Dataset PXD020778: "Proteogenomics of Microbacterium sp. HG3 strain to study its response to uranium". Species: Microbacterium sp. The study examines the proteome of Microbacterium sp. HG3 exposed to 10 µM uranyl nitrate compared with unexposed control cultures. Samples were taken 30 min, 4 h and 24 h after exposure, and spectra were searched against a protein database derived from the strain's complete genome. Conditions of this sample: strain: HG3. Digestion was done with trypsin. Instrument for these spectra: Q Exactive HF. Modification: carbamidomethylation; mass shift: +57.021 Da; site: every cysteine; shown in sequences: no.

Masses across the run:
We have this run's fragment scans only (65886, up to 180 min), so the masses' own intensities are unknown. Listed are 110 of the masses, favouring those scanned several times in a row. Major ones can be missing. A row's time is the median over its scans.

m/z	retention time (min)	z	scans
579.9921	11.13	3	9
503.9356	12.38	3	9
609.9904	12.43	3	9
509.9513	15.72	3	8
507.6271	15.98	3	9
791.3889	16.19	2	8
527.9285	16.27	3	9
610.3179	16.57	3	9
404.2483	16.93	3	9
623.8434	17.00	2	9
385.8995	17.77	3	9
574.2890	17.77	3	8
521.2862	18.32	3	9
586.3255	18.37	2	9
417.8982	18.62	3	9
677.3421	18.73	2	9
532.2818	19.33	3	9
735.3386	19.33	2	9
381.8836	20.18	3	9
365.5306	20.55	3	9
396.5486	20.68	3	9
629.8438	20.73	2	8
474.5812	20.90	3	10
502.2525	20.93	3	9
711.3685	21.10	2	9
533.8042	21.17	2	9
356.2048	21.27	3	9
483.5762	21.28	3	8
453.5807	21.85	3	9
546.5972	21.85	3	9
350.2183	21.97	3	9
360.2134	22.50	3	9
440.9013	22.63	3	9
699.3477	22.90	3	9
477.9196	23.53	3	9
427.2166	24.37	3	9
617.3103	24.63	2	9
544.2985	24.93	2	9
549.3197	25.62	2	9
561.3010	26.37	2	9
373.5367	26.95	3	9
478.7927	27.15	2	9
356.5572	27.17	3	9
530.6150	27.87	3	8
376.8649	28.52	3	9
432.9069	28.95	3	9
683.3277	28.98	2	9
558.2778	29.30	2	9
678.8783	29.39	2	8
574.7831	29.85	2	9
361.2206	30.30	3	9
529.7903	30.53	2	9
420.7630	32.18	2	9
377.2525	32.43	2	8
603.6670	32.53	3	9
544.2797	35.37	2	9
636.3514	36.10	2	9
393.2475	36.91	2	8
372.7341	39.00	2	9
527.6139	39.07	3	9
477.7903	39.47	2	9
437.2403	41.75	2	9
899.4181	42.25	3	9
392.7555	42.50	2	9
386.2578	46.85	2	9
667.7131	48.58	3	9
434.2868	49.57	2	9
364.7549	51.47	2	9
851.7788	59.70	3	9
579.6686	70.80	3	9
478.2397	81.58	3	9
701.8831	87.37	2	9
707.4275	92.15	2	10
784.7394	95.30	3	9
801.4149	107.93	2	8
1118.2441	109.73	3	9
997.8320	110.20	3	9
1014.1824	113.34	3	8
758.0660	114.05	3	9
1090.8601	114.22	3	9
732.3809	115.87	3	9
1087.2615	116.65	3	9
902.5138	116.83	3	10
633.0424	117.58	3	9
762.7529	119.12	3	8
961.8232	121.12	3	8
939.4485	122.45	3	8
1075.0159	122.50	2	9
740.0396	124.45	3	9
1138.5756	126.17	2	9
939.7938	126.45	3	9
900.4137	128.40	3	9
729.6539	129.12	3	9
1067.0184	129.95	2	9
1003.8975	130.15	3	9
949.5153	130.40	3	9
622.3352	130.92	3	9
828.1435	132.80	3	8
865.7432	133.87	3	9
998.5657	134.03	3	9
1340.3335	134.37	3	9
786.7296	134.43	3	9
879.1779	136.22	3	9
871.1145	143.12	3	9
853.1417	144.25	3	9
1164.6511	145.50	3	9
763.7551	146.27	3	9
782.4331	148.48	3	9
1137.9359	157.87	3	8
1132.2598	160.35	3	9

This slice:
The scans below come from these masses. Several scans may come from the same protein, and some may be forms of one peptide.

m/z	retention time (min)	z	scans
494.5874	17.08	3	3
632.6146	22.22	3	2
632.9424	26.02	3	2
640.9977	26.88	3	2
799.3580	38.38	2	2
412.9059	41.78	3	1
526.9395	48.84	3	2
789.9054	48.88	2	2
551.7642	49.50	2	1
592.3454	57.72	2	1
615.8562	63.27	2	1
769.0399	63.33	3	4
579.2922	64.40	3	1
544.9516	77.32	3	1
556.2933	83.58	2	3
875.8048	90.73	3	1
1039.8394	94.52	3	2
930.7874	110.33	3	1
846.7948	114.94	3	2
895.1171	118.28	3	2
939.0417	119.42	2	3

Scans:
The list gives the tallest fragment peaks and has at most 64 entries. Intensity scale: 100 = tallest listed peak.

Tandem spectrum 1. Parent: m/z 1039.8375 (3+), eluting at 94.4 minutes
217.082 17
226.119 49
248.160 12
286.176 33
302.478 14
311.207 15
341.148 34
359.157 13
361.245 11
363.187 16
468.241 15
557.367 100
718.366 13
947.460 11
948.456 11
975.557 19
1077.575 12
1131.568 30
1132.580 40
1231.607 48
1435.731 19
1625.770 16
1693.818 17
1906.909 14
Call: AATDPAGIELLSAGSHPFAQWYDQQVTDK picked at isotope +1
Conf.: 60%
Also possible: other (40%)
Matched peaks:
226.119: b3-H2O
341.148: b4-H2O
363.187: y3
1625.770: y13
1906.909: y16
718.366: y6
359.157: b4

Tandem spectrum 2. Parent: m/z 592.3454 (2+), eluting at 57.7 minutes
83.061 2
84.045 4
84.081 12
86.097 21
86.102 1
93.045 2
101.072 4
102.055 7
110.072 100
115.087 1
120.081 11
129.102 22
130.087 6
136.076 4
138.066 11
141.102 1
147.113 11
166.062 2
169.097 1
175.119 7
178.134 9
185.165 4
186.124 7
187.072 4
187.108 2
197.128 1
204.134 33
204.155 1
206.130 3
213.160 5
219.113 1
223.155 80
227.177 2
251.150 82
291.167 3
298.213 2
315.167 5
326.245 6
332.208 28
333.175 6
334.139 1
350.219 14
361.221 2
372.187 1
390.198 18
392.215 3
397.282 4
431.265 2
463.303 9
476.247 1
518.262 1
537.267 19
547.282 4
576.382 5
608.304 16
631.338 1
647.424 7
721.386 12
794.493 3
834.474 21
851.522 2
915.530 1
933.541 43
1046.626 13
Call: HLVLLAFGEGK
Conf.: 99%
Also possible: -
Protein: Glucosamine-6-phosphate deaminase (nagB, A0ACD4B915, Microbacterium maritypicum)
Matched peaks:
110.072: imm H
251.150: b2
223.155: a2
933.541: y9
204.134: y2
332.208: b3-H2O
129.102: y1-H2O
86.097: imm L/I
834.474: y8
537.267: y5
390.198: y4
608.304: y6
350.219: b3
1046.626: y10
84.081: imm K-NH3
721.386: y7
120.081: imm F
147.113: y1
463.303: b4
647.424: b6
102.055: imm E
186.124: y2-H2O
326.245: int LVL
333.175: y3
130.087: y1-NH3
213.160: int LV
576.382: b5
315.167: y3-H2O
397.282: int VLLA
185.165: int LV-CO
187.072: int GE
84.045: imm E-H2O
794.493: b7
298.213: int LLA
851.522: b8
187.108: y2-NH3
227.177: int LL
219.113: int AF
334.139: int FGE
915.530: y9-H2O
372.187: y4-H2O

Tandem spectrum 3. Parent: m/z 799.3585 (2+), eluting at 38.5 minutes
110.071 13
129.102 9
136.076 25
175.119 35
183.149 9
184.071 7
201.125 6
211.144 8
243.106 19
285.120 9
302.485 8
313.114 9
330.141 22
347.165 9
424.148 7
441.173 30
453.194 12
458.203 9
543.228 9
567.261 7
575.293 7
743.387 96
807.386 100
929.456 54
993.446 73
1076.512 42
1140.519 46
Call: AGSNQFGEPASVMM(ox)R
Conf.: 50%
Also possible: AGSNQFGEPASVM(ox)MR (40%)
Matched peaks, taking the likeliest candidate:
807.386: y7
743.387: y7-CH4SO
993.446: y9
929.456: y9-CH4SO
1140.519: y10
1076.512: y10-CH4SO
175.119: y1
441.173: b5-NH3
330.141: b4
453.194: y3
458.203: b5
313.114: b4-NH3
575.293: y5-CH4SO

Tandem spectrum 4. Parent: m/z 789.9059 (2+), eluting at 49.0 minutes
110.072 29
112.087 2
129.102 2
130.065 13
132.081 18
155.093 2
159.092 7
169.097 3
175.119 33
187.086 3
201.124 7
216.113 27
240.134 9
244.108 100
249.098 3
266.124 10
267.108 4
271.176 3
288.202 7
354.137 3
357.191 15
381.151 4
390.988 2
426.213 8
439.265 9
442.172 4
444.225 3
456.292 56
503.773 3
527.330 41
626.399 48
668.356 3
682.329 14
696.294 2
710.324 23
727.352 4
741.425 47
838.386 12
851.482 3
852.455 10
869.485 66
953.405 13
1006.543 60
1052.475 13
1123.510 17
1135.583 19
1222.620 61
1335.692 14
Call: GWLSEHQDVAPALR
Conf.: 99%
Also possible: -
Matched peaks:
244.108: b2
869.485: y8
1222.620: y11
1006.543: y9
456.292: y4
626.399: y6
741.425: y7
527.330: y5
175.119: y1
110.072: imm H
216.113: a2
710.324: b6
1135.583: y10
1123.510: b10
357.191: b3
1335.692: y12
682.329: a6
1052.475: b9
953.405: b8
838.386: b7
266.124: int HQ
852.455: y8-NH3
439.265: y4-NH3
240.134: int APA
426.213: b4-H2O
201.124: int LS
288.202: y2
159.092: imm W
381.151: int HQD
267.108: int EH
249.098: int EH-H2O
271.176: y2-NH3
444.225: b4
169.097: int AP
851.482: y8-H2O
503.773: y9^2+
668.356: y12^2+
112.087: imm R-NH3

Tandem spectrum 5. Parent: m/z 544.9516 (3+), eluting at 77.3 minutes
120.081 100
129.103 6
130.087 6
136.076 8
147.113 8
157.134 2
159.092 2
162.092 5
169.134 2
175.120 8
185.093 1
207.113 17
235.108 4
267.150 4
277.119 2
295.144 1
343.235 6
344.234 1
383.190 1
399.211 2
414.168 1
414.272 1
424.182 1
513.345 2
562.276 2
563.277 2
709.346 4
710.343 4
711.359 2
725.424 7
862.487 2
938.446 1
Call: FSFFELHPDVAPVK
Conf.: 99%
Also possible: -
Matched peaks:
120.081: imm F
207.113: a2
147.113: y1
725.424: y7
130.087: y1-NH3
343.235: y3
129.103: y1-H2O
267.150: int FF-CO
235.108: b2
277.119: int FE
862.487: y8
513.345: y5
414.272: y4
295.144: int FF

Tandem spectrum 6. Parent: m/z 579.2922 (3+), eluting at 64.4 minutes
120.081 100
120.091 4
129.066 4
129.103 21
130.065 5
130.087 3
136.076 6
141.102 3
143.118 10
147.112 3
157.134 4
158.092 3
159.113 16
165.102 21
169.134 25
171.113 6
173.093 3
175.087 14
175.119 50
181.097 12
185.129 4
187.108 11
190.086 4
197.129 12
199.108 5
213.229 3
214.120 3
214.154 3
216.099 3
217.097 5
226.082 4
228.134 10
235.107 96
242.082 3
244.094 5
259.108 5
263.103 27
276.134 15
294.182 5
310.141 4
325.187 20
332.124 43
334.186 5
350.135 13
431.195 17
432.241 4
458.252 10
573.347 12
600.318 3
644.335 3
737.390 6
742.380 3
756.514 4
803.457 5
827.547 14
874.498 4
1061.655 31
Call: DFSVVGTDGVADELRR
Conf.: 90%
Also possible: -
Matched peaks:
120.081: imm F
235.107: a2
175.119: y1
332.124: b3-H2O
263.103: b2
431.195: b4-H2O
159.113: int SV-CO
350.135: b3
573.347: y4
187.108: int SV
458.252: y8^2+
143.118: int VA-CO
228.134: int GVA
171.113: int VA
737.390: y14^2+
742.380: y6-NH3
644.335: y12^2+
158.092: y1-NH3

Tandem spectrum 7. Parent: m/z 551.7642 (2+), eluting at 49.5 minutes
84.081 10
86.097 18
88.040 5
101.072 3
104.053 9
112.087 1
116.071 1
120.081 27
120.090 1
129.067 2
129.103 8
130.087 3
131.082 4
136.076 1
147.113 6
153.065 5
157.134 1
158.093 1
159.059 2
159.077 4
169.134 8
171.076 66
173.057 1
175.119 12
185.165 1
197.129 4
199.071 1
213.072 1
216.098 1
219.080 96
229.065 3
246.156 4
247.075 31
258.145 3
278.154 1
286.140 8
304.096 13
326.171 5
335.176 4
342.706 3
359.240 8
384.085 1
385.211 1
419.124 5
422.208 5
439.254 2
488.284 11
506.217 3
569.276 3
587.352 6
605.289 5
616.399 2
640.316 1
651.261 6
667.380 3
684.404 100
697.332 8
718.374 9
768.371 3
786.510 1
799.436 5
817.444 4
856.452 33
Call: DMGDPVELAR
Conf.: 99%
Also possible: -
Protein: Imidazole glycerol phosphate synthase subunit HisF (hisF, A0ACD4BB62, Microbacterium maritypicum)
Matched peaks:
684.404: y6
219.080: a2
856.452: y8
247.075: b2
86.097: imm L/I
304.096: b3
175.119: y1
488.284: y4
104.053: imm M
169.134: int PV-CO
359.240: y3
587.352: y5
799.436: y7
419.124: b4
88.040: a1
326.171: int PVE
246.156: y2
197.129: int PV
229.065: b2-H2O
667.380: y6-NH3
342.706: y6^2+
439.254: int PVEL
112.087: imm R-NH3
173.057: int GD
158.093: y1-NH3
Likely co-fragmented peptide: KYEDDFSAGAFSGMK/3 at m/z 551.58, with y1 147.113, y2 278.154, y3 335.176, y4 422.208, y5 569.276, y6 640.316, b5 651.261, y7 697.332, y8 768.371

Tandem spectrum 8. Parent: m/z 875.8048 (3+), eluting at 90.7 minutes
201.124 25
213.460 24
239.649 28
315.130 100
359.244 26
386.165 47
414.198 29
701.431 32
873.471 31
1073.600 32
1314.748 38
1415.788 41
Call: AGADAVLAASVFHTGALTVGDVKDALR
Conf.: 90%
Also possible: -
Protein: Imidazole glycerol phosphate synthase subunit HisF (hisF, A0ACD4BB62, Microbacterium maritypicum)
Matched peaks:
315.130: b4
386.165: b5
1415.788: y14
1314.748: y13
701.431: y6
1073.600: y10
873.471: y8
359.244: y3
201.124: int TV

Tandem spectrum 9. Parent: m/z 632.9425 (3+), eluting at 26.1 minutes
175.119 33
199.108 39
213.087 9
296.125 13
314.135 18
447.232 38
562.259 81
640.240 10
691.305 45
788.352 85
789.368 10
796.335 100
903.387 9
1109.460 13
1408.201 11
Call: GVSHGGWDPTDPEN(deam)GNTR
Conf.: 90%
Also possible: -
Matched peaks:
796.335: b8
788.352: y7
562.259: y5
691.305: y6
199.108: int PT
447.232: y4
175.119: y1
314.135: int DPT
1109.460: b11
296.125: int DPT-H2O
903.387: y8
213.087: int DP

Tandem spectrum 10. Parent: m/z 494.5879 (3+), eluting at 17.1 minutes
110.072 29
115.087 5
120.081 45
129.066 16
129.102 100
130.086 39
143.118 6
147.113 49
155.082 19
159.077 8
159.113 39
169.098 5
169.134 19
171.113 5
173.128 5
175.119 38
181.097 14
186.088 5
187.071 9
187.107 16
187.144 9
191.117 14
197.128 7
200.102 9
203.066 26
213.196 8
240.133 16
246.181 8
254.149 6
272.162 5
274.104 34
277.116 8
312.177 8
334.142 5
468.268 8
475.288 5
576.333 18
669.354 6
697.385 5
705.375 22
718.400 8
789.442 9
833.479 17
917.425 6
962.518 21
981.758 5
Call: VSDAFEKETGATVK
Conf.: 99%
Also possible: -
Matched peaks:
129.102: y1-H2O
147.113: y1
120.081: imm F
159.113: a2
130.086: y1-NH3
274.104: int SDA
705.375: y7
962.518: y9
576.333: y6
833.479: y8
187.107: b2
246.181: y2
254.149: int ATV-H2O
272.162: int ATV
169.098: b2-H2O
334.142: int DAF
475.288: y5

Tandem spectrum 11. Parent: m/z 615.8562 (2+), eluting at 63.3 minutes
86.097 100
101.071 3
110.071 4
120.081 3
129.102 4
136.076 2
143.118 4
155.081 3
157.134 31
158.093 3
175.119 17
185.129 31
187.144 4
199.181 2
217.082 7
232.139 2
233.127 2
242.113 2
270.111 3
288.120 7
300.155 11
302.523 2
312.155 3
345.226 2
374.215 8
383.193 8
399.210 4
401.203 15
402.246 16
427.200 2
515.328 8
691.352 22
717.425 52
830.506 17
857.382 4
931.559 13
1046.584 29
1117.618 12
Call: IADTITTLGLGR
Conf.: 99%
Also possible: -
Protein: Oxidoreductase (MLI01_18640, A0A4Y4B859, Microbacterium maritypicum)
Matched peaks:
86.097: imm L/I
717.425: y7
185.129: b2
157.134: a2
1046.584: y10
175.119: y1
830.506: y8
402.246: y4
401.203: b4
931.559: y9
1117.618: y11
300.155: b3
515.328: y5
383.193: b4-H2O
217.082: int DT
288.120: int ADT
158.093: y1-NH3
270.111: int ADT-H2O
232.139: y2
345.226: y3

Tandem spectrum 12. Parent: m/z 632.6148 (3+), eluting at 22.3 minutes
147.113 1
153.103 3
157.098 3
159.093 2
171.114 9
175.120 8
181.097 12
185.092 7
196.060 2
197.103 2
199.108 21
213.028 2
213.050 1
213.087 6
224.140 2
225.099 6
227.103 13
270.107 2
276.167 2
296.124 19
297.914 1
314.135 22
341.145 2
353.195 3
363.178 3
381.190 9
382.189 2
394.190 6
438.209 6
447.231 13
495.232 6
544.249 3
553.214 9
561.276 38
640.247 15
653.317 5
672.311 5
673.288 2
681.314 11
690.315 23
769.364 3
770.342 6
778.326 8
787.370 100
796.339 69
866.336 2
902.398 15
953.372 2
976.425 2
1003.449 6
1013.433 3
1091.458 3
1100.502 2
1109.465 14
Relative to scan 9, the neutral mass is about 0.98 Da lighter. The peaks in common include scan 9's b8, b11, y1 and y4. Moved by the same mass: scan 9's y5 to 561.276, y6 to 690.315, y7 to 787.370, y8 to 902.398.
Call: GVSHGGWDPTDPENGNTR
Conf.: 99%
Also possible: -
Matched peaks:
787.370: y7
796.339: b8
561.276: y5
690.315: y6
314.135: int DPT
199.108: int PT
296.124: int DPT-H2O
902.398: y8
1109.465: b11
447.231: y4
227.103: int PE
181.097: int PT-H2O
681.314: b7
381.190: b4
171.114: int PT-CO
175.120: y1
778.326: b8-H2O
185.092: int DP-CO
1003.449: y9
495.232: b6
770.342: y7-NH3
438.209: b5
225.099: int SH
213.087: int DP
394.190: y7^2+
672.311: y6-H2O
653.317: a7
544.249: y5-NH3
353.195: a4
363.178: b4-H2O
157.098: b2
1091.458: b11-H2O
769.364: y7-H2O
341.145: int PEN
976.425: b10-H2O
159.093: imm W
197.103: int SH-CO
1100.502: y10
276.167: y2
673.288: y6-NH3

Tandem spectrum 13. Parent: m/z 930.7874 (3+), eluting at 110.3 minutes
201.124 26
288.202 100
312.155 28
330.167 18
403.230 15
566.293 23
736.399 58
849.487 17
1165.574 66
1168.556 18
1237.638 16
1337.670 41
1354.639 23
Call: VSLDDAWSHVGWVTASNDLGLYDLR picked at isotope +1
Conf.: 90%
Also possible: -
Matched peaks:
288.202: y2
1165.574: y10
736.399: y6
1337.670: y12
201.124: int SL
566.293: y4
849.487: y7
403.230: y3

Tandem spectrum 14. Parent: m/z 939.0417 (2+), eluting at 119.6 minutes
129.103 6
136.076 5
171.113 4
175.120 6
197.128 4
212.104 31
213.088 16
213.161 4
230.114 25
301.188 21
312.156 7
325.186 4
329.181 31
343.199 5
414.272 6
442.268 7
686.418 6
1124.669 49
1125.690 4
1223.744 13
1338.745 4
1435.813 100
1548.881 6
Call: ASAVLPDVPVLEALEVVR
Conf.: 85%
Also possible: other (15%)
Protein: DUF2520 domain-containing protein (PWF71_03195, A0AAJ5VCG5, Microbacterium maritypicum)
Matched peaks:
1435.813: y13
1124.669: y10
329.181: b4
212.104: b3-H2O
230.114: b3
301.188: a4
213.088: int PD
1223.744: y11
312.156: int PDV
442.268: b5
175.120: y1
414.272: a5
1548.881: y14
686.418: y6
1338.745: y12
213.161: int VL
197.128: int VP
171.113: int AV

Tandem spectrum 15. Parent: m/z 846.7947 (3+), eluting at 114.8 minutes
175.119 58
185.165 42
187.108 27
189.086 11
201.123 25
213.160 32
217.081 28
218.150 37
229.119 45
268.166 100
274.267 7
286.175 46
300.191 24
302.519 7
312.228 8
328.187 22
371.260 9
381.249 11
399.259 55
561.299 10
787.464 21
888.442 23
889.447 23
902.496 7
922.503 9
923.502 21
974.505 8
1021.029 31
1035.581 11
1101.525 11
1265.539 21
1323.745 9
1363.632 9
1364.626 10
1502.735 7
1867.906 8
Call: VSVIVPVWRPGPSFDDLIASLDR
Conf.: 90%
Also possible: -
Matched peaks:
268.166: b3-H2O
175.119: y1
399.259: b4
286.175: b3
229.119: int DL
185.165: int VI-CO
213.160: int VI
1021.029: y18^2+
187.108: b2
201.123: int SL
300.191: int SVI
787.464: y7
381.249: b4-H2O
561.299: y5
312.228: int VIV
902.496: y8
1502.735: y14

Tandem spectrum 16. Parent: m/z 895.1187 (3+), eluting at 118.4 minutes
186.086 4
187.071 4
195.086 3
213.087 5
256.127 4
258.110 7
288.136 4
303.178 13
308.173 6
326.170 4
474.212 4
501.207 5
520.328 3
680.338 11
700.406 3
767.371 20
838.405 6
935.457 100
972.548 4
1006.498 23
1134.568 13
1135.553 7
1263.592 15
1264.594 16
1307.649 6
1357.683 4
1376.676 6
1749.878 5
Call: GAEGWTWLVGHLIEGAAPASFTEGAR
Conf.: 90%
Also possible: -
Matched peaks:
935.457: y9
1006.498: y10
767.371: y7
1264.594: y13 iso1
1263.592: y13
1134.568: y12
303.178: y3
680.338: y6
258.110: b3
1376.676: y14
838.405: y8
1307.649: b12
308.173: int GHL
501.207: b5
256.127: int PAS
288.136: int WT
187.071: int EG
474.212: int WTW
195.086: int GH

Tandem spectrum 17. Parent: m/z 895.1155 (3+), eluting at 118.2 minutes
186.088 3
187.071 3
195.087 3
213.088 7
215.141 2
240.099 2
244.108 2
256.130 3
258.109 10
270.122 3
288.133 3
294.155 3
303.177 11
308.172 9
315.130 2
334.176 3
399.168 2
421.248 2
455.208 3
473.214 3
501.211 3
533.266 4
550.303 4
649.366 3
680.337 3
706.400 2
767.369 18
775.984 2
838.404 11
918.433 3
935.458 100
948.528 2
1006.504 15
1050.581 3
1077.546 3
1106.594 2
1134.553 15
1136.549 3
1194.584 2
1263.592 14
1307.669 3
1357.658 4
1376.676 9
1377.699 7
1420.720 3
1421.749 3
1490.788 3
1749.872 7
Same precursor as scan 16 and at about the same time. Shared peaks include that scan's y6, y7, y8, y9, y10, y12, y13 and y14.
Call: GAEGWTWLVGHLIEGAAPASFTEGAR
Conf.: 99%
Also possible: -
Matched peaks:
935.458: y9
767.369: y7
1134.553: y12
1006.504: y10
1263.592: y13
303.177: y3
838.404: y8
258.109: b3
308.172: int GHL
1376.676: y14
533.266: y5
918.433: y9-NH3
1077.546: y11
195.087: int GH
501.211: b5
680.337: y6
294.155: int VGH
288.133: int WT
187.071: int EG
256.130: int PAS
1307.669: b12
1420.720: b13
473.214: a5
270.122: int WT-H2O
244.108: int GW
1194.584: b11
240.099: b3-H2O
315.130: b4

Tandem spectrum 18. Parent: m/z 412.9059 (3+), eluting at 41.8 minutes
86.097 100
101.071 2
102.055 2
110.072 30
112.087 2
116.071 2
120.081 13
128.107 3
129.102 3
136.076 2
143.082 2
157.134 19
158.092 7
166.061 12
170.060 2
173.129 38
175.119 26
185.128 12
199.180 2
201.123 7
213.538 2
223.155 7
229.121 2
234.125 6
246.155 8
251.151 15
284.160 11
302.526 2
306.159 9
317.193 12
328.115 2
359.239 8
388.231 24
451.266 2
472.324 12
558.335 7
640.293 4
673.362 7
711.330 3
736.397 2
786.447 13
Call: TVIHLDGLAAAR
Conf.: 99%
Also possible: -
Matched peaks:
86.097: imm L/I
173.129: a2
110.072: imm H
175.119: y1
388.231: y4
157.134: int LA-CO
251.151: int IH
786.447: y8
185.128: int LA
317.193: y3
246.155: y2
558.335: y6
201.123: b2
673.362: y7
223.155: int IH-CO
158.092: y1-NH3
451.266: b4
736.397: b7
112.087: imm R-NH3
143.082: int AA

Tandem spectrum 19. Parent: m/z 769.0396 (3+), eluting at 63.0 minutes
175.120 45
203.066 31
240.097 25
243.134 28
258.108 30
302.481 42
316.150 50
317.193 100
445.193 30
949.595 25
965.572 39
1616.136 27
Call: SDLEQEPSSAAGLFGDRIDAAR
Conf.: 60%
Also possible: other (40%)
Matched peaks:
317.193: y3
316.150: b3
175.120: y1
203.066: b2
258.108: int EQ
445.193: b4
243.134: int LE
240.097: int EQ-H2O

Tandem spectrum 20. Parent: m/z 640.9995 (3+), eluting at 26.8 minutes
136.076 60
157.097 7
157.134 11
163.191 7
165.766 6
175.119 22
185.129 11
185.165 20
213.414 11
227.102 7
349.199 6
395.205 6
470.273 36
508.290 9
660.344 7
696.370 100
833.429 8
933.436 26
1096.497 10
Call: VGTHLYAAQFHPEPTPR
Conf.: 90%
Also possible: -
Protein: GMP synthase (NMQ05_15070, A0ACD4B4I4, Microbacterium maritypicum)
Matched peaks:
696.370: y6
136.076: imm Y
470.273: y4
175.119: y1
508.290: b5
833.429: y7
157.097: b2
227.102: int PE
395.205: b4

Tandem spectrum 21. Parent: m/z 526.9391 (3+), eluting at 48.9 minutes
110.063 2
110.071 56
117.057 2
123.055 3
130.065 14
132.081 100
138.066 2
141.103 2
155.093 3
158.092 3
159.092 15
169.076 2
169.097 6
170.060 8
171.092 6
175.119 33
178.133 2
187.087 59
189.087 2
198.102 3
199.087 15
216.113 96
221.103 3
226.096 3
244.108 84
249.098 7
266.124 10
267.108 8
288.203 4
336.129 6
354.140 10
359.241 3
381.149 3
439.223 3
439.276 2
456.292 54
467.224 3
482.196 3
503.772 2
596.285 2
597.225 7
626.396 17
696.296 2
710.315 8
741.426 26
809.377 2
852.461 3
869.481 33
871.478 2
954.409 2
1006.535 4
The same neutral mass as scan 4, in a different charge state and at about the same time. The peaks in common include scan 4's y1, y2, y4, y6, y7, y8, y9 and y9^2+.
Call: GWLSEHQDVAPALR
Conf.: 98%
Also possible: -
Matched peaks:
216.113: a2
244.108: b2
110.071: imm H
456.292: y4
175.119: y1
869.481: y8
741.426: y7
626.396: y6
159.092: imm W
354.140: int SEH
266.124: int HQ
267.108: int EH
249.098: int EH-H2O
336.129: int SEH-H2O
169.097: int AP
1006.535: y9
288.203: y2
158.092: y1-NH3
381.149: int HQD
226.096: b2-H2O
359.241: y3
482.196: int SEHQ
467.224: int LSEH
852.461: y8-NH3
141.103: int AP-CO
503.772: y9^2+

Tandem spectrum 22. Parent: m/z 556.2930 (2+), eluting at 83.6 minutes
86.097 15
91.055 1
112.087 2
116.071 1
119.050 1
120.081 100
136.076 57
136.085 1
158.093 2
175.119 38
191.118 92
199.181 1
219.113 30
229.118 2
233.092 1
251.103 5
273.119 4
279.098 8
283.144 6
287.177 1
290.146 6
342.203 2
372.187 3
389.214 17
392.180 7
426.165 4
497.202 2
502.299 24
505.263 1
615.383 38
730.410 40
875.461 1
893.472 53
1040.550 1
Call: AFYDLLVDR
Conf.: 99%
Also possible: -
Matched peaks:
120.081: imm F
191.118: a2
136.076: imm Y
893.472: y7
730.410: y6
615.383: y5
175.119: y1
219.113: b2
502.299: y4
389.214: y3
86.097: imm L/I
279.098: int YD
392.180: int YDL
290.146: y2
251.103: int YD-CO
273.119: y2-NH3
426.165: int FYD
372.187: y3-NH3
112.087: imm R-NH3
158.093: y1-NH3
497.202: b4
229.118: int DL
342.203: int DLL
1040.550: y8
505.263: int YDLL
875.461: y7-H2O

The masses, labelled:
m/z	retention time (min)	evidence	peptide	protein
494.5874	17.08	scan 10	VSDAFEKETGATVK	-
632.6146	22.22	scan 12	GVSHGGWDPTDPENGNTR	-
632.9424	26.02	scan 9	GVSHGGWDPTDPEN(deam)GNTR	-
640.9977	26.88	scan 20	VGTHLYAAQFHPEPTPR	GMP synthase (A0ACD4B4I4)
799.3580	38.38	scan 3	AGSNQFGEPASVMM(ox)R (site uncertain)	-
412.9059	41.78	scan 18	TVIHLDGLAAAR	-
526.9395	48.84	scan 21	GWLSEHQDVAPALR	-
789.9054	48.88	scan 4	GWLSEHQDVAPALR	-
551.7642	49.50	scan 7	DMGDPVELAR	hisF
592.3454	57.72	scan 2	HLVLLAFGEGK	nagB
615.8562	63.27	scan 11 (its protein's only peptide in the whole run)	IADTITTLGLGR	Oxidoreductase (A0A4Y4B859) (rests on one peptide)
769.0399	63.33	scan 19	SDLEQEPSSAAGLFGDRIDAAR (uncertain)	-
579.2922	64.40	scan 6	DFSVVGTDGVADELRR	-
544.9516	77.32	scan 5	FSFFELHPDVAPVK	-
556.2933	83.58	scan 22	AFYDLLVDR	-
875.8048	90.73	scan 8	AGADAVLAASVFHTGALTVGDVKDALR	hisF
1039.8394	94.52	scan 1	AATDPAGIELLSAGSHPFAQWYDQQVTDK picked at isotope +1 (uncertain)	-
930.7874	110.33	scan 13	VSLDDAWSHVGWVTASNDLGLYDLR picked at isotope +1	-
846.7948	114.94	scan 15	VSVIVPVWRPGPSFDDLIASLDR	-
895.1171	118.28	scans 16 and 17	GAEGWTWLVGHLIEGAAPASFTEGAR	-
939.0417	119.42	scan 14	ASAVLPDVPVLEALEVVR	DUF2520 domain-containing protein (A0AAJ5VCG5)

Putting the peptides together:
- Scans 7 and 8: 2 peptides of Imidazole glycerol phosphate synthase subunit HisF (hisF, A0ACD4BB62, Microbacterium maritypicum). These scans cover residues 29-38 and 220-246 of its 253 residues.